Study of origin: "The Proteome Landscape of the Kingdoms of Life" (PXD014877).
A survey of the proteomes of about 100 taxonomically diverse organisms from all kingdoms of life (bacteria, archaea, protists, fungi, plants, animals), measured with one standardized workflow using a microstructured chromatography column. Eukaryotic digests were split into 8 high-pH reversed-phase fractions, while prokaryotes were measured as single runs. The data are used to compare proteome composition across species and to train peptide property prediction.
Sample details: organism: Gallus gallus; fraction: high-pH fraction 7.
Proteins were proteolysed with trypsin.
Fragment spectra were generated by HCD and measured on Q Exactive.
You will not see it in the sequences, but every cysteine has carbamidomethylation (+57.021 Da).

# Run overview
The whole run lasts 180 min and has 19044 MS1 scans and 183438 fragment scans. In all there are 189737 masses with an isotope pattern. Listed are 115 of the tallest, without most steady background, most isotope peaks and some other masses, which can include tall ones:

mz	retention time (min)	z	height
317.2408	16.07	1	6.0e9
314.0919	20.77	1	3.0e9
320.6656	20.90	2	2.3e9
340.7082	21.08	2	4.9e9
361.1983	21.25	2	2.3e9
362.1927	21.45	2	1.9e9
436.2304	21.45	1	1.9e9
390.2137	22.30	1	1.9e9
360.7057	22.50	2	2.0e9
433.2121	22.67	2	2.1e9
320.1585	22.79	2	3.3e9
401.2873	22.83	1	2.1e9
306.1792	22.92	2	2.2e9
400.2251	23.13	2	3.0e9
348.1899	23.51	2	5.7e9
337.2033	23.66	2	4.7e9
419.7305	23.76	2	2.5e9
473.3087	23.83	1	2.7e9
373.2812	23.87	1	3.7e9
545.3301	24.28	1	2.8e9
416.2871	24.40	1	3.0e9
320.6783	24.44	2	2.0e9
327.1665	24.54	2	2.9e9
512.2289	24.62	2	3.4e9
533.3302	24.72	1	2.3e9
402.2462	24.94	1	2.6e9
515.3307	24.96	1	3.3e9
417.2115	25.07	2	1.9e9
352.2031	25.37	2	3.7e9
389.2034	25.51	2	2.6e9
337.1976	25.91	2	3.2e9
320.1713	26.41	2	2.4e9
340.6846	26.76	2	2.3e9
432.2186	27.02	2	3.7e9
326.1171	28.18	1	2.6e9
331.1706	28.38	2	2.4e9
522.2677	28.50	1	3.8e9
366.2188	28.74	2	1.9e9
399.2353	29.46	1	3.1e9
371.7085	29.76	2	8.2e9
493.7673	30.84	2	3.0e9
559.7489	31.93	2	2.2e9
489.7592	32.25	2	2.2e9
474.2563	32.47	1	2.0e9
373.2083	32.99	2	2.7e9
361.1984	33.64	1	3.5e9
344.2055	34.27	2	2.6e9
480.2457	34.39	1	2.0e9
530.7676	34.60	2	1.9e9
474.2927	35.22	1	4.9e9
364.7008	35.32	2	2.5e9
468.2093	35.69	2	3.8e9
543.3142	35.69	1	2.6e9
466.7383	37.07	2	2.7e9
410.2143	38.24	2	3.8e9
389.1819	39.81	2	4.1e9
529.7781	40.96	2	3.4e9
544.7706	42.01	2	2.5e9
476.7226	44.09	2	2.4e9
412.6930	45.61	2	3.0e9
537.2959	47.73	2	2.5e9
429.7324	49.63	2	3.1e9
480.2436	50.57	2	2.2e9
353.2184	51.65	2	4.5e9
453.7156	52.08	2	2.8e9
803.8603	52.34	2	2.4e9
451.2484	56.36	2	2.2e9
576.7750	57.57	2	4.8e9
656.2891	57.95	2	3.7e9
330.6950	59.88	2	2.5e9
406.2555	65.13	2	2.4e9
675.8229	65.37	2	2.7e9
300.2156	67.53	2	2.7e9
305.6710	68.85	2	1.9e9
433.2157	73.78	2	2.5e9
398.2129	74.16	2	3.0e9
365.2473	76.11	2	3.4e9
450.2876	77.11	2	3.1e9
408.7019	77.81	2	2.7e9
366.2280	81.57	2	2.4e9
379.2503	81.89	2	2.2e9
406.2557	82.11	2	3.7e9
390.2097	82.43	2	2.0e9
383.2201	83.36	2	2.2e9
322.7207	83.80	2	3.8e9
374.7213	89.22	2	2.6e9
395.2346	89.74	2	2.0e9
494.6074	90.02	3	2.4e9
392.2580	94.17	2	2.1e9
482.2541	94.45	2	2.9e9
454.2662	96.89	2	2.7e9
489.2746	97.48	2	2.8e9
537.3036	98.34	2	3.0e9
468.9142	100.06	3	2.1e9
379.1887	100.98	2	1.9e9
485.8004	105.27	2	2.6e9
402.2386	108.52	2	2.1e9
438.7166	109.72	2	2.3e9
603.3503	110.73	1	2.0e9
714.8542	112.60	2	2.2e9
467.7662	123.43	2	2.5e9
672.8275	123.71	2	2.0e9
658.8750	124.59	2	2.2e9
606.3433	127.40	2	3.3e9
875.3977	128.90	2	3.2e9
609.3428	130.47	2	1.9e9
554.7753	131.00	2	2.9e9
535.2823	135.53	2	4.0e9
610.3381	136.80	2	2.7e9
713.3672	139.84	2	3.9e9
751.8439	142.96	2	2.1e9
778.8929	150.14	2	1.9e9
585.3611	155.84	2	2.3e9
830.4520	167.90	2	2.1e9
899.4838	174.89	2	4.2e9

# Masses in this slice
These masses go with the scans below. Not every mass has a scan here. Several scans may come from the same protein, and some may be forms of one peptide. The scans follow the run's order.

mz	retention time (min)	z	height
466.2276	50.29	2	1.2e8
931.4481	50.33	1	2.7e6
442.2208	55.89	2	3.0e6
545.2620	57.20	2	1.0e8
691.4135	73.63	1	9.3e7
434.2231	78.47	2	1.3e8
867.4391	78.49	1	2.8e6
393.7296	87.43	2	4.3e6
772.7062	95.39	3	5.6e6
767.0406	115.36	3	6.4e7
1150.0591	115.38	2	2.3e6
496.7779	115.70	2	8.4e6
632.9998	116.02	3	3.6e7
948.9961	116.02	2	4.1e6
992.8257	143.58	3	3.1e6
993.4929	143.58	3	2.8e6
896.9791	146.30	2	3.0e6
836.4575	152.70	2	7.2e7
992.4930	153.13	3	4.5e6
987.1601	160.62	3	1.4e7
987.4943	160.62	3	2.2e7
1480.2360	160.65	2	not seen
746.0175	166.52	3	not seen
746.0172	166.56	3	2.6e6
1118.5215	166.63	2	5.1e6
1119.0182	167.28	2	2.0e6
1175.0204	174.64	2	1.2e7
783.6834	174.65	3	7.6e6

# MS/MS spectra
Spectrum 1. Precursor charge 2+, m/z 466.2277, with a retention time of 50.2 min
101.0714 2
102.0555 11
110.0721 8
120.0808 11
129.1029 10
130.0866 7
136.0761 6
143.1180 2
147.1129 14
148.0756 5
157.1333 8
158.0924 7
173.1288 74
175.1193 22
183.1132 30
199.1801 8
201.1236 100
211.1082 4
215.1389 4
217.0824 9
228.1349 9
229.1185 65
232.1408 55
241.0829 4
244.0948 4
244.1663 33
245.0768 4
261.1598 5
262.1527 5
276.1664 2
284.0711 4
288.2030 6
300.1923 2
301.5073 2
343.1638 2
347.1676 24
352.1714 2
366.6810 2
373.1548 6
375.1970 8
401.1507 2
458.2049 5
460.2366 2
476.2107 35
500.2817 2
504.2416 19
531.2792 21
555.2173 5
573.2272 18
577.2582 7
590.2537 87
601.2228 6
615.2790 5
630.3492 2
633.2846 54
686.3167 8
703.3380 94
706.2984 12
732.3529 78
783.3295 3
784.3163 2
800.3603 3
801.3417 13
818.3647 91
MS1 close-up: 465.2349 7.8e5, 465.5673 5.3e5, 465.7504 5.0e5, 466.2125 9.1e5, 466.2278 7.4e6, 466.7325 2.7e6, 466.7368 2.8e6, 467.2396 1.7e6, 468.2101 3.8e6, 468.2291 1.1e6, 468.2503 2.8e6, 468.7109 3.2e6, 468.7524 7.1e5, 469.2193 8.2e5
Peak annotations: a2+ 201.1236, y6+ 703.3380, y7+ 818.3647, y5+ 590.2537, b2+ 229.1185, y2+ 232.1408, y4+ 476.2107, y3+ 347.1676, y1+ 175.1193, y5-NH3+ 573.2272, y7-NH3+ 801.3417, E immonium 102.0555, internal ED-CO 217.0824, internal LN 228.1349, y6-NH3+ 686.3167, y1-NH3+ 158.0924, y4-H2O+ 458.2049, b2-H2O+ 211.1082, internal ED 245.0768, internal NE 244.0948, y7-H2O+ 800.3603, y6-H2O++ 343.1638, y6++ 352.1714
Match: LDLNEDGR
Match confidence: 0.99
Competing matches: none found
Source protein: Solute carrier family 25 member 24 (SLC25A24, A0A3Q2TTG3)

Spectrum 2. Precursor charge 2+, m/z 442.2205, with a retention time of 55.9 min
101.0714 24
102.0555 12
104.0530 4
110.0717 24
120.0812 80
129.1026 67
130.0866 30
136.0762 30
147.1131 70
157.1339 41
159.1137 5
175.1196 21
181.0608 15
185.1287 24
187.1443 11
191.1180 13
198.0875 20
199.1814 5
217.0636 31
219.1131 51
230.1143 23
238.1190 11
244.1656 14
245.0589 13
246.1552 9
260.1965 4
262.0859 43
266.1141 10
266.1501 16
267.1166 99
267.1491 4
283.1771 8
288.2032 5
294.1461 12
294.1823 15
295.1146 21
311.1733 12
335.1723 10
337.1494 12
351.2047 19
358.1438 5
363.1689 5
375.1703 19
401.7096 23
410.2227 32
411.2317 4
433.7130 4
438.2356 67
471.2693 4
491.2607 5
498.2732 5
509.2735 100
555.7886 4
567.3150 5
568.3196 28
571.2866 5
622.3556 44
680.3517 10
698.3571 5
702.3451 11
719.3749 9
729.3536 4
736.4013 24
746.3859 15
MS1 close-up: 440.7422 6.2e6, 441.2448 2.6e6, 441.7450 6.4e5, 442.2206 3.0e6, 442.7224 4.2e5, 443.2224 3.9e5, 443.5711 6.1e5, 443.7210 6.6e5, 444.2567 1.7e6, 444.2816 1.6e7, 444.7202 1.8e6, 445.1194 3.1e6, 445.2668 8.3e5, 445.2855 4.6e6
Peak annotations: y5+ 509.2735, F immonium 120.0812, y1+ 147.1131, y4+ 438.2356, y1-H2O+ 129.1026, y6+ 622.3556, b2+ 262.0859, internal IA-CO 157.1339, precursor-CH4SO++ 410.2227, y1-NH3+ 130.0866, y7+ 736.4013, internal IA 185.1287, b2-CH4SO+ 198.0875, y3+ 351.2047, b3+ 375.1703, y2+ 294.1823, b2-NH3+ 245.0589, b3-CH4SO+ 311.1733, y7-NH3+ 719.3749, b3-NH3+ 358.1438, y5-H2O+ 491.2607, internal ASGF 363.1689, M immonium 104.0530, precursor-NH3++ 433.7130
Match: M(+15.99)NIASGFK
Match confidence: 0.99
Competing matches: none found
Source protein: Solute carrier family 25 member 24 (SLC25A24, A0A3Q2TTG3)

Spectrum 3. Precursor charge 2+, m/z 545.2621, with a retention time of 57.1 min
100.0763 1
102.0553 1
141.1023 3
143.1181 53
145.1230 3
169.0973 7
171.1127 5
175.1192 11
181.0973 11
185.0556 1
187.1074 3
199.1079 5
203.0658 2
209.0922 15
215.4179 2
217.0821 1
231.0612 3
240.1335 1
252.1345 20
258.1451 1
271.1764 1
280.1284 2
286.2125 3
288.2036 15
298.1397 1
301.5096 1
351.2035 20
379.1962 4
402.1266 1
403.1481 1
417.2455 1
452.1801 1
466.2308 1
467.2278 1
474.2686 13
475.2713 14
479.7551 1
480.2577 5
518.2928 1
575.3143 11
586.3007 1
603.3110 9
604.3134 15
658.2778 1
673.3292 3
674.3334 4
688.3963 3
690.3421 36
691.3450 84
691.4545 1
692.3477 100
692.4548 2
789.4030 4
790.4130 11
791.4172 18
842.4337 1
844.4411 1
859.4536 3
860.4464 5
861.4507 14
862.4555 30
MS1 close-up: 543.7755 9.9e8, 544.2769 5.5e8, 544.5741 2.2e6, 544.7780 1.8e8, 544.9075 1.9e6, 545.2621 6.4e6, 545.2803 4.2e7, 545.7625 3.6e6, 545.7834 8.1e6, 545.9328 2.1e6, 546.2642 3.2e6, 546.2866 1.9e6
Peak annotations: y1+ 175.1192, y5+ 575.3143, y6+ 688.3963, b2+ 231.0612, a2+ 203.0658, E immonium 102.0553, y3+ 417.2455, y4+ 518.2928, y8-NH3+ 842.4337, b4+ 402.1266
Match: DDGNLGTIER
Match confidence: 0.85
Competing matches: none found
Source protein: Solute carrier family 25 member 24 (SLC25A24, A0A3Q2TTG3)
Likely co-fragmented peptide: EPAVSEGELR (2+), giving y2+ 288.2036, b3+ 298.1397, y4+ 474.2686, y5+ 603.3110, y6+ 690.3421, y8+ 860.4464

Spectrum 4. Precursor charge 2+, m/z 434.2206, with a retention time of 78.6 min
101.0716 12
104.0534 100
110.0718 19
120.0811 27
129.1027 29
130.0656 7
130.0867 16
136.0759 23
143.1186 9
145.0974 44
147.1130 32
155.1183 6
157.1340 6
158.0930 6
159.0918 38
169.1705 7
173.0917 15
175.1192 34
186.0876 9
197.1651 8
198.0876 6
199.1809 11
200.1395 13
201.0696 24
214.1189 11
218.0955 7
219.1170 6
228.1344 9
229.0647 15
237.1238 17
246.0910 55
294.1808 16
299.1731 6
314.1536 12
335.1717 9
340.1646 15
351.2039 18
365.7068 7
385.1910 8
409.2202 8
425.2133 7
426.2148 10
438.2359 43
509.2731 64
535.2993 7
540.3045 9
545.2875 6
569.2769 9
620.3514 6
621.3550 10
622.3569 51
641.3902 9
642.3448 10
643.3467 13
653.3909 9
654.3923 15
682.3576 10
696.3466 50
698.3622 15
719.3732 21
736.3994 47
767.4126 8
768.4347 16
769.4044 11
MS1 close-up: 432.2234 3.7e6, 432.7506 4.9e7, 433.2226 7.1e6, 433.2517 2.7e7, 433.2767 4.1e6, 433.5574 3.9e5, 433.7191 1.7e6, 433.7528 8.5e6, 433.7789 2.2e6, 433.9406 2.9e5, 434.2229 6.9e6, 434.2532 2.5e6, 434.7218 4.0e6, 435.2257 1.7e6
Compared with scan 2, this peptide measures about 16.00 Da lighter. Recurring here: scan 2's y1+, y2+, y3+, y4+, y5+, y6+ and y7+. Moved by the same mass: that scan's b2+ to 246.0910.
Peak annotations: M immonium 104.0534, y5+ 509.2731, b2+ 246.0910, y6+ 622.3569, y7+ 736.3994, y4+ 438.2359, y1+ 147.1130, y1-H2O+ 129.1027, F immonium 120.0811, y7-NH3+ 719.3732, y3+ 351.2039, y1-NH3+ 130.0867, y2+ 294.1808, b2-NH3+ 229.0647, internal NI-CO 200.1395, internal NI 228.1344, a2+ 218.0955, internal NIA 299.1731
Match: MNIASGFK
Match confidence: 0.90
Competing matches: none found
Source protein: Solute carrier family 25 member 24 (SLC25A24, A0A3Q2TTG3)

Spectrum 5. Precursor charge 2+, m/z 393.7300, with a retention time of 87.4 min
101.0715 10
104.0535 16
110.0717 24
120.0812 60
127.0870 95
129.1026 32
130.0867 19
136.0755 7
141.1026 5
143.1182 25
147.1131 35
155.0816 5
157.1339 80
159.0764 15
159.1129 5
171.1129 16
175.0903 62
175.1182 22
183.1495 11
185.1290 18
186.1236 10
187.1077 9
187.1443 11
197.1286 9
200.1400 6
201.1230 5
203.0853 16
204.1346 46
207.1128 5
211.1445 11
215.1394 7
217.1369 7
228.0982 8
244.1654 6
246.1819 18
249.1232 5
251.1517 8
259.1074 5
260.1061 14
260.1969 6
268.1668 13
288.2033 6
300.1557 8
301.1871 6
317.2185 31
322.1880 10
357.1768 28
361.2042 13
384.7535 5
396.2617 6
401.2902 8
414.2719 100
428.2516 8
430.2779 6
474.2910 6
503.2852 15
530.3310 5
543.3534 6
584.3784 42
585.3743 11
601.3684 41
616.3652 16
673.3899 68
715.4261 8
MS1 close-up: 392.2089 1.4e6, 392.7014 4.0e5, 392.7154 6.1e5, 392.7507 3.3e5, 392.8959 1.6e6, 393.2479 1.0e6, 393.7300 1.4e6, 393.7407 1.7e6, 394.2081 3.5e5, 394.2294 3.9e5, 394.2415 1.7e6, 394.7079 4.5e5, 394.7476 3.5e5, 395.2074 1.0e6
Peak annotations: y4+ 414.2719, a2+ 175.0903, y2+ 204.1346, y6+ 584.3784, y1+ 147.1131, y1-H2O+ 129.1026, y3+ 317.2185, y1-NH3+ 130.0867, M immonium 104.0535, b2+ 203.0853, b3+ 260.1061, internal GIP 268.1668, y2-H2O+ 186.1236, y2-NH3+ 187.1077, y4-H2O+ 396.2617
Match: AMGIPLGK
Match confidence: 0.99
Competing matches: none found
Source protein: Solute carrier family 25 member 24 (SLC25A24, A0A3Q2TTG3)

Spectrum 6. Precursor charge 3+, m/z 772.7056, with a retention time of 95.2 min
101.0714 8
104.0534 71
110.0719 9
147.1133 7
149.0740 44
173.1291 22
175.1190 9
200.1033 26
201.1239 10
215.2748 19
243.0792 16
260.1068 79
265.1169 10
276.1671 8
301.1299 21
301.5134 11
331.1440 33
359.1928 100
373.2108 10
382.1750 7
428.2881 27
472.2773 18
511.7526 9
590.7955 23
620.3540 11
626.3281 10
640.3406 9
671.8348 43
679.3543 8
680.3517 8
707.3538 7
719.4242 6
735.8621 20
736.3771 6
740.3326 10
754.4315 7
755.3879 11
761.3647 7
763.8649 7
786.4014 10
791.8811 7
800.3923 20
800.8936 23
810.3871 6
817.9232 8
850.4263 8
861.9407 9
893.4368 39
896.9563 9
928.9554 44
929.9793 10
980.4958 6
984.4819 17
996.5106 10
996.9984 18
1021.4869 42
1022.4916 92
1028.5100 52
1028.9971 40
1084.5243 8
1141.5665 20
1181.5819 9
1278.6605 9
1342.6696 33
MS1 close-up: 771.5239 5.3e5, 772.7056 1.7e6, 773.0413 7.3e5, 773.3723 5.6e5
Peak annotations: b2+ 260.1068, M immonium 104.0534, y19++ 1028.5100, y17++ 928.9554, y11++ 671.8348, y16++ 893.4368, b3+ 331.1440, y11+ 1342.6696, y14++ M+1 800.8936, y13++ 735.8621, y14++ 800.3923, y18-NH3++ 984.4819, b2-NH3+ 243.0792, y5+ 620.3540, y19-CH4SO++ 996.5106, y1+ 175.1190, H immonium 110.0719, y17-CH4SO++ 896.9563, Q immonium 101.0714, y14-NH3++ 791.8811, y12++ 707.3538, y8+ 980.4958, y6+ 719.4242
Match: MQAQASVEGAPQHNM(+15.99)VGLFQR via the M+1 peak
Match confidence: 0.98
Competing matches: none found
Source protein: Solute carrier family 25 member 24 (SLC25A24, A0A3Q2TTG3)

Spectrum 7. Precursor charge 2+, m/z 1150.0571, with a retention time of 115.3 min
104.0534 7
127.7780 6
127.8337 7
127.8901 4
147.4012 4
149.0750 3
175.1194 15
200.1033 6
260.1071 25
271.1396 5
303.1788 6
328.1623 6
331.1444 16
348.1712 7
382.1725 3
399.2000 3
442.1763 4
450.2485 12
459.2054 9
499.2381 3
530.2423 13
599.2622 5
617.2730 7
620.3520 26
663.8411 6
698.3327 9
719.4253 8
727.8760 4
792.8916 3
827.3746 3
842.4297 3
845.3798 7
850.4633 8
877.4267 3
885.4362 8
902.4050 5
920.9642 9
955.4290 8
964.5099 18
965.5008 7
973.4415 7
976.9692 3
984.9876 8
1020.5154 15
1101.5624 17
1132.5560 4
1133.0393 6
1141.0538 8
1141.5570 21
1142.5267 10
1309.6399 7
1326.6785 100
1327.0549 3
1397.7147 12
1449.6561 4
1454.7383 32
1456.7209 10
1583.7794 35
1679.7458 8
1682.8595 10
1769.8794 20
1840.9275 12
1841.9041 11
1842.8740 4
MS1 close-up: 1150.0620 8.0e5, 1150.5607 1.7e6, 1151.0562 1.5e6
Peak annotations: y11+ 1326.6785, y14+ 1583.7794, y13+ 1454.7383, y5+ 620.3520, b2+ 260.1071, precursor-NH3++ 1141.5570, y16+ 1769.8794, y8+ 964.5099, y9+ 1101.5624, b3+ 331.1444, y19++ 1020.5154, y1+ 175.1194, b5+ 530.2423, y3+ 450.2485, y17+ 1840.9275, y12+ 1397.7147, y15+ 1682.8595, b4+ 459.2054, b7-H2O+ 698.3327, y17++ 920.9642, y6+ 719.4253, b16+ 1679.7458, y16++ 885.4362, y18++ 984.9876, precursor-H2O++ 1141.0538, y7+ 850.4633, b10-H2O+ 955.4290, b10+ 973.4415, M immonium 104.0534, y11-NH3+ 1309.6399, b8+ 845.3798, b6+ 617.2730, y11++ 663.8411, y2+ 303.1788, internal QA 200.1033, internal QAQ 328.1623, b6-H2O+ 599.2622, internal AQA 271.1396, b9+ 902.4050, b14+ 1449.6561, y13++ 727.8760, b4-NH3+ 442.1763, internal QAQA 399.2000, b8-H2O+ 827.3746
Match: MQAQASVEGAPQHNMVGLFQR
Match confidence: 0.99
Competing matches: none found
Source protein: Solute carrier family 25 member 24 (SLC25A24, A0A3Q2TTG3)

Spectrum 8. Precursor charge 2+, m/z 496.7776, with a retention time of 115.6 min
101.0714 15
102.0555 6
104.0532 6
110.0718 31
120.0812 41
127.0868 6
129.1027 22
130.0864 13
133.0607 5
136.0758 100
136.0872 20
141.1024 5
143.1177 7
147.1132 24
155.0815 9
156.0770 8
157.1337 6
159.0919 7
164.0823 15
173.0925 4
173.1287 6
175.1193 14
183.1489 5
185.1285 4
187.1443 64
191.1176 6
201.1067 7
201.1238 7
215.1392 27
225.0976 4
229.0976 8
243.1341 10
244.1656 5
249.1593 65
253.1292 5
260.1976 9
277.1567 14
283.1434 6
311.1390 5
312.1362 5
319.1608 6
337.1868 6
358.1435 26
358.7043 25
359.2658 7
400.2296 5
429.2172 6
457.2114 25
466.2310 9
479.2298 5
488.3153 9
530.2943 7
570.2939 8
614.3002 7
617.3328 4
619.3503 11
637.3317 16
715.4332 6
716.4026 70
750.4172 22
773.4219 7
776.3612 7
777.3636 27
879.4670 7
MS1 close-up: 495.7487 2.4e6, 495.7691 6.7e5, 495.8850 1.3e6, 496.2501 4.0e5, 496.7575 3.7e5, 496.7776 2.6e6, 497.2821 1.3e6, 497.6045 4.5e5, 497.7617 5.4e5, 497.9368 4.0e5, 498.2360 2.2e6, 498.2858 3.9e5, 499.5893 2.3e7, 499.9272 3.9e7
Peak annotations: Y immonium 136.0758, y6+ 716.4026, a2+ 249.1593, internal PME 358.1435, internal PMEV 457.2114, y6++ 358.7043, y1+ 147.1132, y1-H2O+ 129.1027, b2+ 277.1567, y1-NH3+ 130.0864, y5+ 619.3503, y2+ 260.1976, internal PMEVL 570.2939, y7+ 879.4670, y3+ 359.2658, E immonium 102.0555, M immonium 104.0532
Match: IYPMEVLK
Match confidence: 0.99
Competing matches: none found
Source protein: Solute carrier family 25 member 24 (SLC25A24, A0A3Q2TTG3) (or a close relative)

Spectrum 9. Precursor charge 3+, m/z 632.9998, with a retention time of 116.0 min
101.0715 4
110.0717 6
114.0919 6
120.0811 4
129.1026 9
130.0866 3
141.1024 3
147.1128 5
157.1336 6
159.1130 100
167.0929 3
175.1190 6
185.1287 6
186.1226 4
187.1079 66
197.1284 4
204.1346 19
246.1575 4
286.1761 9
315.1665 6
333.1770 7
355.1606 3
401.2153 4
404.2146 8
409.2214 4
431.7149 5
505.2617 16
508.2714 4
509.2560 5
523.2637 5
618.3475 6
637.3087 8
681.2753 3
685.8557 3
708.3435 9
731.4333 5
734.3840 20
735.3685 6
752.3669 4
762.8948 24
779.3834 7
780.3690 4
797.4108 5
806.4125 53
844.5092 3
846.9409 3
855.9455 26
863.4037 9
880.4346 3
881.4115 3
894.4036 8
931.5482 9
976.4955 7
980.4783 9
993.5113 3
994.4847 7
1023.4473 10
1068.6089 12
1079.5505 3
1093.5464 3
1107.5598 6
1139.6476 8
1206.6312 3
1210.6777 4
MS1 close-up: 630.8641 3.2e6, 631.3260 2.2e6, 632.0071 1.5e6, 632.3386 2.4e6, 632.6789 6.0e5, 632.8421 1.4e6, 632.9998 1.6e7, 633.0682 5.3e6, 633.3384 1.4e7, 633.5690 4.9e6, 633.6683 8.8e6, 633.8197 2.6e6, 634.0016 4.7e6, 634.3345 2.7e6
Peak annotations: a2+ 159.1130, b2+ 187.1079, y16++ 806.4125, y17++ 855.9455, y15++ 762.8948, y14++ 734.3840, y2+ 204.1346, y5+ 505.2617, y10+ 1068.6089, y9+ 931.5482, y1-H2O+ 129.1026, b3+ 286.1761, y11+ 1139.6476, y4+ 404.2146, y3+ 333.1770, y6+ 618.3475, H immonium 110.0717, y3-H2O+ 315.1665, y1+ 147.1128, y7+ 731.4333, y16-H2O++ 797.4108, y12+ 1210.6777, y2-H2O+ 186.1226, internal AHSL 409.2214, y17-H2O++ 846.9409, y3++ 167.0929, y1-NH3+ 130.0866, y8+ 844.5092, y13++ 685.8557
Match: SVVSGPCAAHSLLITAEGK
Match confidence: 0.99
Competing matches: none found
Source protein: Regulator of chromosome condensation 2 (RCC2, A0A8V0ZE79)

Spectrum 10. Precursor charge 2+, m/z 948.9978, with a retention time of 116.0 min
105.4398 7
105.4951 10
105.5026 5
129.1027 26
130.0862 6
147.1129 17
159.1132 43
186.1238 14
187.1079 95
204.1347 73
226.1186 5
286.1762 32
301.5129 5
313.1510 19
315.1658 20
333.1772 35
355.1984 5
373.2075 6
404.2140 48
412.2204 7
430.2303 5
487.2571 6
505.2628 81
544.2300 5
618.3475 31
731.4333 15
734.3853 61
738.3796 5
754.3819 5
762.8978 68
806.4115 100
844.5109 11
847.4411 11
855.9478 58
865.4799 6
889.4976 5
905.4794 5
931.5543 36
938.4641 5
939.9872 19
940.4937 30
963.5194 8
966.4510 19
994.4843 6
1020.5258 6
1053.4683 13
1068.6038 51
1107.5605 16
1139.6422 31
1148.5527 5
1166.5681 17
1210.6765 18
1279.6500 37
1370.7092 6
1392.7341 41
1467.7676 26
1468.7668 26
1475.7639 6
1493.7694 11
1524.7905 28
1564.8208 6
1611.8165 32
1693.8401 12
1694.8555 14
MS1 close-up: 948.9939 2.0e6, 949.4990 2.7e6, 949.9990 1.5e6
Same neutral mass as scan 9, at another charge and at about the same time. Recurring here: that scan's y9+, y10+, y11+, y12+, y14++, y15++, y16++ and y17++.
Peak annotations: y16++ 806.4115, b2+ 187.1079, y5+ 505.2628, y2+ 204.1347, y15++ 762.8978, y14++ 734.3853, y17++ 855.9478, y10+ 1068.6038, y4+ 404.2140, a2+ 159.1132, b14+ 1392.7341, b13+ 1279.6500, y9+ 931.5543, y3+ 333.1772, b3+ 286.1762, y16+ 1611.8165, y11+ 1139.6422, y6+ 618.3475, precursor-NH3++ 940.4937, y15+ 1524.7905, y1-H2O+ 129.1027, y14+ M+1 1468.7668, y14+ 1467.7676, y3-H2O+ 315.1658, b10+ 966.4510, precursor-H2O++ 939.9872, y12+ 1210.6765, y1+ 147.1129, b12+ 1166.5681, y7+ 731.4333, b17+ M+1 1694.8555, y2-H2O+ 186.1238, b11+ 1053.4683, b17+ 1693.8401, b15+ 1493.7694, b17++ 847.4411, y8+ 844.5109, b5-H2O+ 412.2204, y1-NH3+ 130.0862, b15-H2O+ 1475.7639, b4+ 373.2075, b16+ 1564.8208, y5-H2O+ 487.2571, y13+ 1370.7092, b12-H2O+ 1148.5527, b4-H2O+ 355.1984, b15-H2O++ 738.3796, y18++ 905.4794, y15-NH3++ 754.3819, b5+ 430.2303
Match: SVVSGPCAAHSLLITAEGK
Match confidence: 0.99
Competing matches: none found
Source protein: Regulator of chromosome condensation 2 (RCC2, A0A8V0ZE79)

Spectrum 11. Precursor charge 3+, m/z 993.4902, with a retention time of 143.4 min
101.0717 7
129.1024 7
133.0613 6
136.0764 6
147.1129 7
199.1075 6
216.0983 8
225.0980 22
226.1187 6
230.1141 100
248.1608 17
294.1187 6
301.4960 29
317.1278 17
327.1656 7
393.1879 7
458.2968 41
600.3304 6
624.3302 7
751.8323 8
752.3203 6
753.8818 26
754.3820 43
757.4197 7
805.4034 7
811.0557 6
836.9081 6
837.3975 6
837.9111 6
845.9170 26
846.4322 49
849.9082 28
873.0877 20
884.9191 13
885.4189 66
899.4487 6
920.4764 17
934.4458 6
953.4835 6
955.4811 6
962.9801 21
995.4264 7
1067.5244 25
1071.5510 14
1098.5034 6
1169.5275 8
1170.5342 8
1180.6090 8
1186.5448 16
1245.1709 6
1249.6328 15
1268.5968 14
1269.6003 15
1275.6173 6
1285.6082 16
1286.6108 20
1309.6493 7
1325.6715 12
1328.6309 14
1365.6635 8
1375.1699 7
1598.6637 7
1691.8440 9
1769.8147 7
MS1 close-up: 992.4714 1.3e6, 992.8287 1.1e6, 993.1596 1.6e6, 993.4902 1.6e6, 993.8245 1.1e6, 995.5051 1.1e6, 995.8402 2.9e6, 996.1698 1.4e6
Peak annotations: y15++ 846.4322, y13++ 754.3820, y4+ 458.2968, y9+ 1067.5244, b13+ M+1 1286.6108, b3+ 317.1278, y2+ 248.1608, y8+ 920.4764, b13+ 1285.6082, b12+ 1186.5448, b13-NH3+ M+1 1269.6003, b13-NH3+ 1268.5968, y15+ 1691.8440, b12-NH3+ M+1 1170.5342, y10+ 1180.6090, b14-NH3+ 1365.6635, b12-NH3+ 1169.5275, y11+ 1309.6493, Q immonium 101.0717, y7+ 757.4197, y1-H2O+ 129.1024, y1+ 147.1129, y15-H2O++ 837.3975, b9+ 899.4487, b11-NH3+ 1098.5034, y15-NH3++ 837.9111, Y immonium 136.0764
Match: MGQLGLGNQTDAVPSPTQ(+0.98)IM(+15.99)YNGQPITK via the M+2 peak
Match confidence: 0.90
Competing matches: none found
Source protein: Regulator of chromosome condensation 2 (RCC2, A0A8V0ZE79)

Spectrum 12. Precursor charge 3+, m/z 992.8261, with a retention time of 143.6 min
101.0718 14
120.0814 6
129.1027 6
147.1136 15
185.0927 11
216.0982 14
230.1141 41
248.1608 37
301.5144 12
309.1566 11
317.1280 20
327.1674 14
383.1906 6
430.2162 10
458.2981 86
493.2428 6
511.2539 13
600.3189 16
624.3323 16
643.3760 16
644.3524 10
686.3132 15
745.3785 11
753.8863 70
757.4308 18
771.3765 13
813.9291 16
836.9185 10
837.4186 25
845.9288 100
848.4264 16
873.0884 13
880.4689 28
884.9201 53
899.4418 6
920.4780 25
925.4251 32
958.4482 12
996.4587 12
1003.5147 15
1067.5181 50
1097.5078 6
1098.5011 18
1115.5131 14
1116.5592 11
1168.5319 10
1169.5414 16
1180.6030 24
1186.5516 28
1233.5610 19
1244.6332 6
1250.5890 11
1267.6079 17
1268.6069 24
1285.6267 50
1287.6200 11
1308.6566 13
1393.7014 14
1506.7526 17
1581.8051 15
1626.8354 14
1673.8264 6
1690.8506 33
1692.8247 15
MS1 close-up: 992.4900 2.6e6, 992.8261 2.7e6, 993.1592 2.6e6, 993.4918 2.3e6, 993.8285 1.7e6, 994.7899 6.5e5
Peak annotations: y15++ 845.9288, y4+ 458.2981, y13++ 753.8863, y9+ 1067.5181, b13+ 1285.6267, internal QT 230.1141, y2+ 248.1608, y15+ 1690.8506, b12+ 1186.5516, y8+ 920.4780, y15-NH3++ 837.4186, y10+ 1180.6030, b13-NH3+ 1268.6069, b3+ 317.1280, b11-NH3+ 1098.5011, y7+ 757.4308, y13+ 1506.7526, b13-H2O+ 1267.6079, b6+ 600.3189, y6+ 643.3760, y15-CH4SO++ 813.9291, b12-NH3+ 1169.5414, internal PSPTQI 624.3323, y1+ 147.1136, Q immonium 101.0718, b11+ 1115.5131, internal PTQ 327.1674, b8+ 771.3765, y11+ 1308.6566, internal PSPTQ 511.2539, y13-NH3++ 745.3785, internal PS 185.0927, internal PTQ-H2O 309.1566, y15-H2O++ 836.9185, b4+ 430.2162, b12-H2O+ 1168.5319, internal DAVP 383.1906, b9+ 899.4418, b11-H2O+ 1097.5078, y1-H2O+ 129.1027, y15-NH3+ 1673.8264
Match: MGQLGLGNQTDAVPSPTQIM(+15.99)YNGQPITK via the M+1 peak
Match confidence: 0.99
Competing matches: none found
Source protein: Regulator of chromosome condensation 2 (RCC2, A0A8V0ZE79)

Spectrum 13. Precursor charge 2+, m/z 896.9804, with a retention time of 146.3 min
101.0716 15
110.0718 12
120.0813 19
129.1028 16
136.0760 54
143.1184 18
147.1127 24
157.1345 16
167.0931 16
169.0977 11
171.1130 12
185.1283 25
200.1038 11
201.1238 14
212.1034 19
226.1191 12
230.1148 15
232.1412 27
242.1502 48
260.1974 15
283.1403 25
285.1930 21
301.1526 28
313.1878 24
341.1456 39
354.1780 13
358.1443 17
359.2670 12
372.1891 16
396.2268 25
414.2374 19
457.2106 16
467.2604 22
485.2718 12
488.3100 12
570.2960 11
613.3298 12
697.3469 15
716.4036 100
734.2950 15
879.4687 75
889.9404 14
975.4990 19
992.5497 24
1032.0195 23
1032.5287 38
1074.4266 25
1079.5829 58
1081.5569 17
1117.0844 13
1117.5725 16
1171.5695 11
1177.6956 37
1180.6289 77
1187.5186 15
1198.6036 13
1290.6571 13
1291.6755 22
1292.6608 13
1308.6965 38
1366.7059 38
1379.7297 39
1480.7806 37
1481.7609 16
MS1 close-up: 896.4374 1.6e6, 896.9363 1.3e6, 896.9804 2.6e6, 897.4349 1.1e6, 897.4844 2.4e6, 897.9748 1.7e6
Relative to scan 8, the neutral mass is about 800.41 Da heavier. The peaks in common include that scan's y1+, y2+, y3+, y6+ and y7+.
Peak annotations: y6+ 716.4036, y10+ 1180.6289, y7+ 879.4687, y9+ 1079.5829, Y immonium 136.0760, b3+ 242.1502, y12+ 1379.7297, y11+ 1308.6965, y13+ 1480.7806, internal TAQ 301.1526, internal TAQ-H2O 283.1403, b2+ 185.1283, b5-H2O+ 396.2268, y1+ 147.1127, b4+ 313.1878, y8+ 992.5497, b6-H2O+ 467.2604, y11-NH3+ 1291.6755, a4+ 285.1930, internal QT-H2O 212.1034, b5+ 414.2374, internal PME 358.1443, internal PMEV 457.2106, internal ATAQ 372.1891, a2+ 157.1345, y1-H2O+ 129.1028, b8-NH3+ 697.3469, Q immonium 101.0716, internal QT 230.1148, y2+ 260.1974, internal SI 201.1238, y3+ 359.2670, b7+ 613.3298, b6+ 485.2718, y4+ 488.3100, internal AQ 200.1038, internal PMEVL 570.2960
Match: LAGATAQTSIYPMEVLK
Match confidence: 0.99
Competing matches: none found
Source protein: Solute carrier family 25 member 24 (SLC25A24, A0A3Q2TTG3)

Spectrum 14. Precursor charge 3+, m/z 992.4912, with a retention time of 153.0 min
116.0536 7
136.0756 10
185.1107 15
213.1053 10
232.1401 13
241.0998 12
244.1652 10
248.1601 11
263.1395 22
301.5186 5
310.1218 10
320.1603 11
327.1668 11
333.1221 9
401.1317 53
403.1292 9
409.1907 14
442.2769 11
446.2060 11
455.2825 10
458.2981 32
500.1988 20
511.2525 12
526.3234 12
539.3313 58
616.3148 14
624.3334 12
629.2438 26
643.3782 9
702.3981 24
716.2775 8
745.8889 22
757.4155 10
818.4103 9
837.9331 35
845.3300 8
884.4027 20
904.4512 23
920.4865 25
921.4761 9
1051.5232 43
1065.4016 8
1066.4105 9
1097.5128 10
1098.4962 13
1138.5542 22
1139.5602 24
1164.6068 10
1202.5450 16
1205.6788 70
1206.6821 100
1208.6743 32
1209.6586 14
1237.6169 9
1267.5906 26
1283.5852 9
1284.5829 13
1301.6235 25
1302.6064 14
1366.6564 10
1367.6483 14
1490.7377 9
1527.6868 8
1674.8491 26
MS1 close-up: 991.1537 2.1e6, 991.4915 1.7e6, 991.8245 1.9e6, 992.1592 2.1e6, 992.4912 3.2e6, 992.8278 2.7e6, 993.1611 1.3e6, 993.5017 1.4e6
Peak annotations: y9+ 1051.5232, y15++ 837.9331, y4+ 458.2981, y15+ 1674.8491, b13+ 1301.6235, y8+ 920.4865, b12-CH4SO+ M+1 1139.5602, y13++ 745.8889, b12-CH4SO+ 1138.5542, b12+ 1202.5450, b6+ 616.3148, b13-NH3+ 1284.5829, internal PSPTQI 624.3334, internal PSPTQ 511.2525, y2+ 248.1601, b4+ 446.2060, internal PTQ 327.1668, y10+ 1164.6068, Y immonium 136.0756, y7+ 757.4155, y6+ 643.3782, b3+ 333.1221, b13-CH4SO+ 1237.6169, b13-H2O+ 1283.5852
Match: M(+15.99)GQLGLGNQTDAVPSPTQIMYNGQPITK
Match confidence: 0.90
Competing matches: none found
Source protein: Regulator of chromosome condensation 2 (RCC2, A0A8V0ZE79)

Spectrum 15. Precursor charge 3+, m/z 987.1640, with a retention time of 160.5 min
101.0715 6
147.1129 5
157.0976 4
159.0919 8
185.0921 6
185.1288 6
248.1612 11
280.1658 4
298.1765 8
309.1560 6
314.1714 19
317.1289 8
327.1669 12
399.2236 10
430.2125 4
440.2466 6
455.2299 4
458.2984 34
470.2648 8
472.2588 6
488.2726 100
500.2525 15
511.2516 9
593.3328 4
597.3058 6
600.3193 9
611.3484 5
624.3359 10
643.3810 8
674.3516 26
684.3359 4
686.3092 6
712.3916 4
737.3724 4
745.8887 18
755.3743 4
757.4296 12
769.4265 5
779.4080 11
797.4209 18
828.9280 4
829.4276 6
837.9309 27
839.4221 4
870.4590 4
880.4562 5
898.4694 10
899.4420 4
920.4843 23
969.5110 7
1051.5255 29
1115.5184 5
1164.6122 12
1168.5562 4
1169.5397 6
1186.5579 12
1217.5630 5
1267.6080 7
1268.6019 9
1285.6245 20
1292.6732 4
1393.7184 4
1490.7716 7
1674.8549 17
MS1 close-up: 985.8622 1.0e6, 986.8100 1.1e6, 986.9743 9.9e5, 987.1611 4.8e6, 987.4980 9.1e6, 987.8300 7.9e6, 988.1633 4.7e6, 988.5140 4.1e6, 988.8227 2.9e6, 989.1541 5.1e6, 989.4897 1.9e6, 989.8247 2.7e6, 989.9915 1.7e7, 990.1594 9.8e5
Relative to scan 14, the neutral mass is about 15.98 Da lighter. Recurring here: that scan's y6+, y7+, y8+, y9+, y10+, y13++, y15+ and y15++. Moved by the same mass: that scan's b6+ to 600.3193, b12+ to 1186.5579, b13+ to 1285.6245.
Peak annotations: y4+ 458.2984, y9+ 1051.5255, y15++ 837.9309, y8+ 920.4843, b13+ 1285.6245, y13++ 745.8887, y15+ 1674.8549, b12+ 1186.5579, internal PTQ 327.1669, y10+ 1164.6122, y7+ 757.4296, y2+ 248.1612, internal PSPTQI 624.3359, b13-NH3+ 1268.6019, b6+ 600.3193, internal PSPTQ 511.2516, y6+ 643.3810, b3+ 317.1289, b13-H2O+ 1267.6080, y13+ 1490.7716, internal PS 185.0921, internal PTQ-H2O 309.1560, y15-H2O++ M+1 829.4276, Q immonium 101.0715, b12-NH3+ 1169.5397, b11+ 1115.5184, y1+ 147.1129, y13-NH3++ 737.3724, y15-H2O++ 828.9280, internal PS-CO 157.0976, y11+ 1292.6732, b9+ 899.4420, b4+ 430.2125, y12+ 1393.7184
Match: MGQLGLGNQTDAVPSPTQIMYNGQPITK
Match confidence: 0.99
Competing matches: none found
Source protein: Regulator of chromosome condensation 2 (RCC2, A0A8V0ZE79)

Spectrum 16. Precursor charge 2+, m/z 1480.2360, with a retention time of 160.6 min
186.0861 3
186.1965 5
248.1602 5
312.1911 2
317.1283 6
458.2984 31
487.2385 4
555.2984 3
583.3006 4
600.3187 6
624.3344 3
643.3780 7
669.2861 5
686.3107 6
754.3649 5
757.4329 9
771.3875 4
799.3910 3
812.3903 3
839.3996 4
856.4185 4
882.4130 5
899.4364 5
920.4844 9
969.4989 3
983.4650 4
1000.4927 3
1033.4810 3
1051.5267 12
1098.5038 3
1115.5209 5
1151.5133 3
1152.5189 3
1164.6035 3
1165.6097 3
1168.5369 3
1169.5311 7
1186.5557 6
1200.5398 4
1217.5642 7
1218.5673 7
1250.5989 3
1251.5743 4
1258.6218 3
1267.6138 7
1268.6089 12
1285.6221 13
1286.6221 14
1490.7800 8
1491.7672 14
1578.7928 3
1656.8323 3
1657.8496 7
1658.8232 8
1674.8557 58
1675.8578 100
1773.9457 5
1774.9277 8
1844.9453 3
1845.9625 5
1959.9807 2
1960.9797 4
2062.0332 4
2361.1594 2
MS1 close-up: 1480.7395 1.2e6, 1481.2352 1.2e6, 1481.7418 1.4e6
Same neutral mass as scan 15, at another charge and at about the same time. Shared peaks include scan 15's y4+, y6+, y7+, y8+, y9+, y10+, y13+ and y15+.
Peak annotations: y15+ M+1 1675.8578, y15+ 1674.8557, y4+ 458.2984, b13+ M+1 1286.6221, b13+ 1285.6221, b13-NH3+ 1268.6089, y9+ 1051.5267, y8+ 920.4844, y7+ 757.4329, y13+ 1490.7800, b13-H2O+ 1267.6138, b12-NH3+ 1169.5311, y6+ 643.3780, y15-NH3+ 1657.8496, b6+ 600.3187, b3+ 317.1283, b12+ 1186.5557, y2+ 248.1602, b8-NH3+ 754.3649, y16+ 1773.9457, b9+ 899.4364, b9-NH3+ 882.4130, y17+ M+1 1845.9625, b11+ 1115.5209, b10-NH3+ 983.4650, b8+ 771.3875, b6-NH3+ 583.3006, b5+ 487.2385, y18+ M+1 1960.9797, b12-H2O+ 1168.5369, b11-NH3+ 1098.5038, y10+ M+1 1165.6097, y10+ 1164.6035, internal GQ 186.0861, internal PSPTQI 624.3344, y17+ 1844.9453, b10+ 1000.4927, y15-H2O+ 1656.8323, internal PIT 312.1911, y18+ 1959.9807
Match: MGQLGLGNQTDAVPSPTQIMYNGQPITK
Match confidence: 0.99
Competing matches: none found
Source protein: Regulator of chromosome condensation 2 (RCC2, A0A8V0ZE79)

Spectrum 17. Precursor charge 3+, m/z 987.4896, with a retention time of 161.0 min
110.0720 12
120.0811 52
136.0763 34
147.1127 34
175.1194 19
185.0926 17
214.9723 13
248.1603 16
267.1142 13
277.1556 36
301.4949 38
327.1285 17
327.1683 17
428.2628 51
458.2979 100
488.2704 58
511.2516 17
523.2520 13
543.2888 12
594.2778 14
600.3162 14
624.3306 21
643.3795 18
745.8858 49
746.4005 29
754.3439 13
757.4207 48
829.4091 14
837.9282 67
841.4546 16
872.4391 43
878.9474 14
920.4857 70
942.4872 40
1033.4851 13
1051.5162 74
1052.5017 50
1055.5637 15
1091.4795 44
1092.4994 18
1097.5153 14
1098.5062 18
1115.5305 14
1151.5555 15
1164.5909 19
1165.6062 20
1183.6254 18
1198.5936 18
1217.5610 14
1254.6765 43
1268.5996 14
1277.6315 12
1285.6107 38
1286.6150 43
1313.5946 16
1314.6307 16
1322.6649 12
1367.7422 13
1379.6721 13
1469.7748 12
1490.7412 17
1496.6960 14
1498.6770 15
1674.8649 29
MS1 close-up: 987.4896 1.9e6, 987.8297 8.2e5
Relative to scan 15, the neutral mass is about 0.98 Da heavier. Shared peaks include that scan's y6+, y7+, y8+, y9+, y10+, y13++, y15+ and y15++. Shifted by that mass: scan 15's b13+ to 1286.6150.
Peak annotations: y4+ 458.2979, y9+ 1051.5162, y8+ 920.4857, y15++ 837.9282, y13++ 745.8858, y7+ 757.4207, b13+ 1286.6150, y1+ 147.1127, Y immonium 136.0763, y15+ 1674.8649, internal PSPTQI 624.3306, y10+ 1164.5909, y6+ 643.3795, internal PTQ 327.1683, internal PS 185.0926, internal PSPTQ 511.2516, y2+ 248.1603, b6+ 600.3162, y16-NH3++ 878.9474, y15-NH3++ 829.4091, b13-H2O+ 1268.5996, b8-H2O+ 754.3439, y25++ 1322.6649
Match: MGQLGLGN(+0.98)QTDAVPSPTQIMYNGQPITK
Match confidence: 0.55
Competing matches: MGQLGLGNQTDAVPSPTQIMYNGQPITK via the M+1 peak [0.20]; MGQLGLGNQ(+0.98)TDAVPSPTQIMYNGQPITK [0.15]
The extra dalton could be deamidation or an isotope peak.
Source protein: Regulator of chromosome condensation 2 (RCC2, A0A8V0ZE79)

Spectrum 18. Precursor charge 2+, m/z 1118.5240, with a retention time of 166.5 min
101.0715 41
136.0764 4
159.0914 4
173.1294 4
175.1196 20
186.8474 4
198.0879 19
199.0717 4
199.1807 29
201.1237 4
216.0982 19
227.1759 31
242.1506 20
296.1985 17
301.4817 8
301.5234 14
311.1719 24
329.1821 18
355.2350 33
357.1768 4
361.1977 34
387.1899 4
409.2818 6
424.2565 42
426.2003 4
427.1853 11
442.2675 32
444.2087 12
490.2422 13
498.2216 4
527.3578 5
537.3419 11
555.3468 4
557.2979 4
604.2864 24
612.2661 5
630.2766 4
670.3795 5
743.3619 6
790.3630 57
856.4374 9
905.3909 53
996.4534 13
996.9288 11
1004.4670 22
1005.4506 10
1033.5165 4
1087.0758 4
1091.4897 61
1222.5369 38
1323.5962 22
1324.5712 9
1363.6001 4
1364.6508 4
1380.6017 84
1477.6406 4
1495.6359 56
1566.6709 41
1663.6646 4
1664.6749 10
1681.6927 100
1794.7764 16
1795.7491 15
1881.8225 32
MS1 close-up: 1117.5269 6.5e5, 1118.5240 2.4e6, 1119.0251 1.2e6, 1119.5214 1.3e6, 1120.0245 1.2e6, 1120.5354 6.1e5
Peak annotations: y14+ 1681.6927, y11+ 1380.6017, y8+ 1091.4897, y5+ 790.3630, y12+ 1495.6359, y6+ 905.3909, b4-H2O+ 424.2565, Q immonium 101.0715, y13+ 1566.6709, y9+ 1222.5369, y2+ 361.1977, b3+ 355.2350, b4+ 442.2675, y16+ 1881.8225, b2+ 227.1759, a2+ 199.1807, y4+ 604.2864, internal LQS-H2O 311.1719, y10+ 1323.5962, y7+ 1004.4670, internal LQ 242.1506, y1+ 175.1196, internal QS-H2O 198.0879, internal QS 216.0982, internal LQS 329.1821, y15+ 1794.7764, y3+ 490.2422, internal QSID 444.2087, b5-H2O+ 537.3419, y17-NH3++ 996.9288, y17++ 1005.4506, y14-NH3+ 1664.6749, b8+ 856.4374, a5+ 527.3578, b6+ 670.3795, y14-H2O+ 1663.6646, internal SIDA 387.1899, internal SI-CO 173.1294, b5+ 555.3468, internal SI 201.1237, W immonium 159.0914
Match: ILQSIDADGTMSVDWNEWR
Match confidence: 0.99
Competing matches: none found
Source protein: Solute carrier family 25 member 24 (SLC25A24, A0A3Q2TTG3)

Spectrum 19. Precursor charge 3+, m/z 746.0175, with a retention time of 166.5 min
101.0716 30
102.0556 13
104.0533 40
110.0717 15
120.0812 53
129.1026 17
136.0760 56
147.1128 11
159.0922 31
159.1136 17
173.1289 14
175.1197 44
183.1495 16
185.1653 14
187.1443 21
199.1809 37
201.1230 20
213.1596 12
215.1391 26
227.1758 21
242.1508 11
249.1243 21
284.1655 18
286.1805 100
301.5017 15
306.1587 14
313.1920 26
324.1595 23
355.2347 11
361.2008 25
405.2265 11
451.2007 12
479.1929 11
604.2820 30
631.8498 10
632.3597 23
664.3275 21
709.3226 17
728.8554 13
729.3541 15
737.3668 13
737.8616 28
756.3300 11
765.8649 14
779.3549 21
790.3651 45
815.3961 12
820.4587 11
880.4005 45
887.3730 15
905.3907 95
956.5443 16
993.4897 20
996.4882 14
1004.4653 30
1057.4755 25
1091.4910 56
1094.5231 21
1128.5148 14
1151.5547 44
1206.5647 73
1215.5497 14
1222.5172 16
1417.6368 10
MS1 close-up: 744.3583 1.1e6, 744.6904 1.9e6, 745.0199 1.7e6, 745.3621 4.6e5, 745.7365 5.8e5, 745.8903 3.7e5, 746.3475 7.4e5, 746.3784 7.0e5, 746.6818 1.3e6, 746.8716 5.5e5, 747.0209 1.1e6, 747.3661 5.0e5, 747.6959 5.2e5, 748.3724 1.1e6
The same neutral mass as scan 18, at another charge and at about the same time. Shared peaks include scan 18's b3+, y1+, y2+, y4+, y5+, y6+, y7+ and y8+.
Peak annotations: y6+ 905.3907, y8+ 1091.4910, y5+ 790.3651, y1+ 175.1197, M immonium 104.0533, a2+ 199.1809, W immonium 159.0922, y4+ 604.2820, Q immonium 101.0716, y7+ 1004.4653, y2+ 361.2008, b2+ 227.1758, y6-H2O+ 887.3730, b11-NH3+ 1128.5148, b12-NH3+ 1215.5497, E immonium 102.0556, b3+ 355.2347
Match: ILQSIDADGTMSVDWNEWR
Match confidence: 0.99
Competing matches: none found
Source protein: Solute carrier family 25 member 24 (SLC25A24, A0A3Q2TTG3)

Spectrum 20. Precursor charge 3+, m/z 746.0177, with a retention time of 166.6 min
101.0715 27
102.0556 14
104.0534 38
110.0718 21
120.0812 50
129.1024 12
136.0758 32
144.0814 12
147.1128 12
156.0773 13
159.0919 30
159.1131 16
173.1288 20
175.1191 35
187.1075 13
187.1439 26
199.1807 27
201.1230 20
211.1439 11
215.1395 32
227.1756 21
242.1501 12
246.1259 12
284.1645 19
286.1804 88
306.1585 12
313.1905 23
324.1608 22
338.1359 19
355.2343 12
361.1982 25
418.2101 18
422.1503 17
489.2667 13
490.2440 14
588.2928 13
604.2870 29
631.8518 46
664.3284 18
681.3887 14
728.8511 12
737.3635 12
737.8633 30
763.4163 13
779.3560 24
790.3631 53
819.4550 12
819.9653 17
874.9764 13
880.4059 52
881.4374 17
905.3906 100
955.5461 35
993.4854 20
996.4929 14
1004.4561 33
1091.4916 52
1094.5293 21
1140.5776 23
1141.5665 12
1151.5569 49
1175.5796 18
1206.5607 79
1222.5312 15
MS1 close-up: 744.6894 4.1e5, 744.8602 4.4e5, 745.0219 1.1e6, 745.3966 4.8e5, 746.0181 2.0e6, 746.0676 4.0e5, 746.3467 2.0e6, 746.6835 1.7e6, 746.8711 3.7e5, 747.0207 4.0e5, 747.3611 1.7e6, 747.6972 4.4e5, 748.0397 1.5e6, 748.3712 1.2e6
Same precursor as scan 19 and at about the same time. Shared peaks include scan 19's b3+, y1+, y2+, y4+, y5+, y6+, y7+ and y8+.
Peak annotations: y6+ 905.3906, y5+ 790.3631, y8+ 1091.4916, M immonium 104.0534, y1+ 175.1191, y7+ 1004.4561, W immonium 159.0919, y4+ 604.2870, Q immonium 101.0715, a2+ 199.1807, y2+ 361.1982, b2+ 227.1756, y9+ 1222.5312, E immonium 102.0556, y3+ 490.2440, b10-H2O+ 996.4929, b3+ 355.2343
Match: ILQSIDADGTMSVDWNEWR
Match confidence: 0.99
Competing matches: none found
Source protein: Solute carrier family 25 member 24 (SLC25A24, A0A3Q2TTG3)

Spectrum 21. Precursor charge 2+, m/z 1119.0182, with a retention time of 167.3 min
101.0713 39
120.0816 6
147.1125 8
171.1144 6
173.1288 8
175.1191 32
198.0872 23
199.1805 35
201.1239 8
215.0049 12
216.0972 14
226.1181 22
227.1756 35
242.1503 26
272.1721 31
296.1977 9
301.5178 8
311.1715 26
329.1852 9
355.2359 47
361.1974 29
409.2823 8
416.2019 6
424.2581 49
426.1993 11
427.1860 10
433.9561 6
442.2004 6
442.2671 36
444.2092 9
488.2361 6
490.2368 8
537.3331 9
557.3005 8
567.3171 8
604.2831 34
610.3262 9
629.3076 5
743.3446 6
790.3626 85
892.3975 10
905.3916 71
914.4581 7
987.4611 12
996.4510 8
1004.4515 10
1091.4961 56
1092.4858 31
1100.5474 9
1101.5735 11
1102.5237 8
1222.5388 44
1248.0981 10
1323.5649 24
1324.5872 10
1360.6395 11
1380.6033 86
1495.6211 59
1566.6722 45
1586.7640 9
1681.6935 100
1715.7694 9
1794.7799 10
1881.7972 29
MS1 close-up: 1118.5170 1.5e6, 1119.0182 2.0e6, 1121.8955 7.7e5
Peak annotations: y14+ 1681.6935, y11+ 1380.6033, y5+ 790.3626, y6+ 905.3916, y12+ 1495.6211, y8+ 1091.4961, b4-H2O+ 424.2581, b3+ 355.2359, y13+ 1566.6722, y9+ 1222.5388, Q immonium 101.0713, b4+ 442.2671, b2+ 227.1756, a2+ 199.1805, y4+ 604.2831, y1+ 175.1191, y16+ 1881.7972, y2+ 361.1974, internal LQS-H2O 311.1715, internal LQ 242.1503, y10+ 1323.5649, internal QS-H2O 198.0872, internal QS 216.0972, y15+ 1794.7799, y7+ 1004.4515, internal LQS 329.1852, b5-H2O+ 537.3331, internal QSID 444.2092, y17-H2O++ 996.4510, internal SI-CO 173.1288, internal SI 201.1239, y3+ 490.2368
Match: ILQSIDADGTMSVDWNEWR via the M+1 peak
Match confidence: 0.99
Competing matches: none found
Source protein: Solute carrier family 25 member 24 (SLC25A24, A0A3Q2TTG3)

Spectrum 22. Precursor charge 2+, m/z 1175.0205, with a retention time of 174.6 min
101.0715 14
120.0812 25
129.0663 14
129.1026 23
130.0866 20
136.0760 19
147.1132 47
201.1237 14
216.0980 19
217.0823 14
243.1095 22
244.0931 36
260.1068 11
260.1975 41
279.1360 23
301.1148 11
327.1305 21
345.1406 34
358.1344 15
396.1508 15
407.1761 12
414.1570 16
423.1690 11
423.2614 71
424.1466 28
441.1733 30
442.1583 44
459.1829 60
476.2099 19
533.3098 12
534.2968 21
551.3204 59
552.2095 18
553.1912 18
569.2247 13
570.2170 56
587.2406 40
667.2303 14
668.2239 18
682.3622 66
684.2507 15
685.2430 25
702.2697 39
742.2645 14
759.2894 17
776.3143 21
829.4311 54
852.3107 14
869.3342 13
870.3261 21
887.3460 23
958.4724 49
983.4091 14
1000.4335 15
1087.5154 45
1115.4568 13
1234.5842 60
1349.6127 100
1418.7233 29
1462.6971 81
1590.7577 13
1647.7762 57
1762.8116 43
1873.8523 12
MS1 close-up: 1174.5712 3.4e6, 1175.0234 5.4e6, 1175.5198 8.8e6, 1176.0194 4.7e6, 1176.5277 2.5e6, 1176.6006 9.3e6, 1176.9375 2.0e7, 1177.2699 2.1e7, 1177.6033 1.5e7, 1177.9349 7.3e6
Peak annotations: y10+ 1349.6127, y11+ 1462.6971, y3+ 423.2614, y5+ 682.3622, y9+ 1234.5842, b5+ 459.1829, y4+ 551.3204, y13+ 1647.7762, b6-NH3+ 570.2170, y6+ 829.4311, y7+ 958.4724, y1+ 147.1132, y8+ 1087.5154, b5-NH3+ 442.1583, y14+ 1762.8116, y2+ 260.1975, b6+ 587.2406, b7+ 702.2697, b3+ 244.0931, b4+ 345.1406, b5-H2O+ 441.1733, F immonium 120.0812, b7-NH3+ 685.2430, y1-H2O+ 129.1026, b9+ 887.3460, internal NQ 243.1095, b4-H2O+ 327.1305, b9-NH3+ 870.3261, y4-NH3+ 534.2968, y1-NH3+ 130.0866, Y immonium 136.0760, a3+ 216.0980, b8+ 759.2894, internal NQD 358.1344, b10+ 1000.4335, b8-NH3+ 742.2645, a2+ 101.0715, b2+ 129.0663, b10-NH3+ 983.4091, internal DT 217.0823, y12+ 1590.7577, b11+ 1115.4568, b9-H2O+ 869.3342, y4-H2O+ 533.3098, y15-NH3+ 1873.8523, internal FMQ 407.1761, internal MQ 260.1068, internal QDG 301.1148, internal MQY 423.1690
Match: AGDTNQDGQLDFEEFMQYLK
Match confidence: 0.99
Competing matches: none found
Source protein: Solute carrier family 25 member 24 (SLC25A24, A0A3Q2TTG3)

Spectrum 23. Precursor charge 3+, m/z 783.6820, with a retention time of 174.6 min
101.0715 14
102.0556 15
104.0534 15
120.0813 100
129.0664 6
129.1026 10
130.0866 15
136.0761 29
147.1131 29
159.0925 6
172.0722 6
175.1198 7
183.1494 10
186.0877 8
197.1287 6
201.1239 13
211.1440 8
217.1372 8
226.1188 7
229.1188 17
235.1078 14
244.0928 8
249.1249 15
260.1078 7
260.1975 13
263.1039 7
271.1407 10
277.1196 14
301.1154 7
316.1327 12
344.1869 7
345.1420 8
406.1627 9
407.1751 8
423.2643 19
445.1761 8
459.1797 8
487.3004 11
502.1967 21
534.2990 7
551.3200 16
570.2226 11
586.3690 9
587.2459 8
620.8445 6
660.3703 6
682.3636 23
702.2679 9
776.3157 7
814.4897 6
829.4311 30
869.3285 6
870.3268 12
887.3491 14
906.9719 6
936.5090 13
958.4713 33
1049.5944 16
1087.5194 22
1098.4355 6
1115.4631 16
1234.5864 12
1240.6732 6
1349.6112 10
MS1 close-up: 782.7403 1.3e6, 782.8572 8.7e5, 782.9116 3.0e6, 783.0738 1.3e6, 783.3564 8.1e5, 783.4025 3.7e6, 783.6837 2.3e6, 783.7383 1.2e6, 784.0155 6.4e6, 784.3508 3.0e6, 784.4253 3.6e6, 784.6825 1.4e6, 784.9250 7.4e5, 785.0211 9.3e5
The same neutral mass as scan 22, at another charge and at about the same time. Recurring here: scan 22's y3+, y4+, y5+, y6+, y7+, y8+, y9+ and y10+.
Peak annotations: F immonium 120.0813, y7+ 958.4713, y6+ 829.4311, Y immonium 136.0761, y1+ 147.1131, y5+ 682.3636, y8+ 1087.5194, y3+ 423.2643, internal LD 229.1188, y4+ 551.3200, b11+ 1115.4631, y1-NH3+ 130.0866, M immonium 104.0534, internal FE-CO 249.1249, E immonium 102.0556, b9+ 887.3491, a2+ 101.0715, internal FE 277.1196, internal DF-CO 235.1078, y2+ 260.1975, internal LD-CO 201.1239, y9+ 1234.5864, b9-NH3+ 870.3268, b6-NH3+ 570.2226, y1-H2O+ 129.1026, y10+ 1349.6112, b7+ 702.2679, internal FEE 406.1627, b6+ 587.2459, b3+ 244.0928, b4+ 345.1420, internal FMQ 407.1751, internal GQ 186.0877, b5+ 459.1797, internal MQ 260.1078, y4-NH3+ 534.2990, internal DF 263.1039, internal QDG 301.1154, b2+ 129.0664, b11-NH3+ 1098.4355
Match: AGDTNQDGQLDFEEFMQYLK
Match confidence: 0.99
Competing matches: none found
Source protein: Solute carrier family 25 member 24 (SLC25A24, A0A3Q2TTG3)

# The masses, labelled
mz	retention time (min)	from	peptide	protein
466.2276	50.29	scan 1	LDLNEDGR	SLC25A24
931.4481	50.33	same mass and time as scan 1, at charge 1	LDLNEDGR	SLC25A24
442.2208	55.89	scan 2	M(+15.99)NIASGFK	SLC25A24
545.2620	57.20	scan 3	DDGNLGTIER	SLC25A24
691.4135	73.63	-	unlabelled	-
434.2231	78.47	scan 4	MNIASGFK	SLC25A24
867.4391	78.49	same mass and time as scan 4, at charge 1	MNIASGFK	SLC25A24
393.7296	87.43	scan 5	AMGIPLGK	SLC25A24
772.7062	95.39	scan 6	MQAQASVEGAPQHNM(+15.99)VGLFQR via the M+1 peak	SLC25A24
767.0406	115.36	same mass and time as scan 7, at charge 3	MQAQASVEGAPQHNMVGLFQR	SLC25A24
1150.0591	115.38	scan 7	MQAQASVEGAPQHNMVGLFQR	SLC25A24
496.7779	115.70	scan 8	IYPMEVLK	SLC25A24 (or a close relative)
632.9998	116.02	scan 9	SVVSGPCAAHSLLITAEGK	RCC2
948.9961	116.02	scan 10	SVVSGPCAAHSLLITAEGK	RCC2
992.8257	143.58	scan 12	MGQLGLGNQTDAVPSPTQIM(+15.99)YNGQPITK via the M+1 peak	RCC2
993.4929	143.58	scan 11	MGQLGLGNQTDAVPSPTQ(+0.98)IM(+15.99)YNGQPITK via the M+2 peak	RCC2
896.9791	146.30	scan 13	LAGATAQTSIYPMEVLK	SLC25A24
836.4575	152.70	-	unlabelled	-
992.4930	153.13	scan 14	M(+15.99)GQLGLGNQTDAVPSPTQIMYNGQPITK	RCC2
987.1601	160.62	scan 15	MGQLGLGNQTDAVPSPTQIMYNGQPITK	RCC2
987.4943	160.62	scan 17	MGQLGLGN(+0.98)QTDAVPSPTQIMYNGQPITK (uncertain)	RCC2
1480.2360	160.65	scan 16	MGQLGLGNQTDAVPSPTQIMYNGQPITK	RCC2
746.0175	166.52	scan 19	ILQSIDADGTMSVDWNEWR	SLC25A24
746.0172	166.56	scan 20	ILQSIDADGTMSVDWNEWR	SLC25A24
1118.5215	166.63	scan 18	ILQSIDADGTMSVDWNEWR	SLC25A24
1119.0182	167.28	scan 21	ILQSIDADGTMSVDWNEWR via the M+1 peak	SLC25A24
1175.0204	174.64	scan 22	AGDTNQDGQLDFEEFMQYLK	SLC25A24
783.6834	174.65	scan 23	AGDTNQDGQLDFEEFMQYLK	SLC25A24

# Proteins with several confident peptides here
- Scans 1, 2, 3, 4, 5, 6, 7, 8, 13, 18, 19, 20, 21, 22 and 23: 9 peptides of Solute carrier family 25 member 24 (SLC25A24, A0A3Q2TTG3). These scans cover residues 31-38, 50-57, 66-85, 130-148, 232-239, 282-291, 297-313 and 413-433 of its 475 residues. 1 of the peptides could also come from a close relative.
- Scans 9, 10, 11, 12, 14, 15, 16 and 17: 2 peptides of Regulator of chromosome condensation 2 (RCC2, A0A8V0ZE79). These scans cover residues 152-170 and 231-258 of its 522 residues.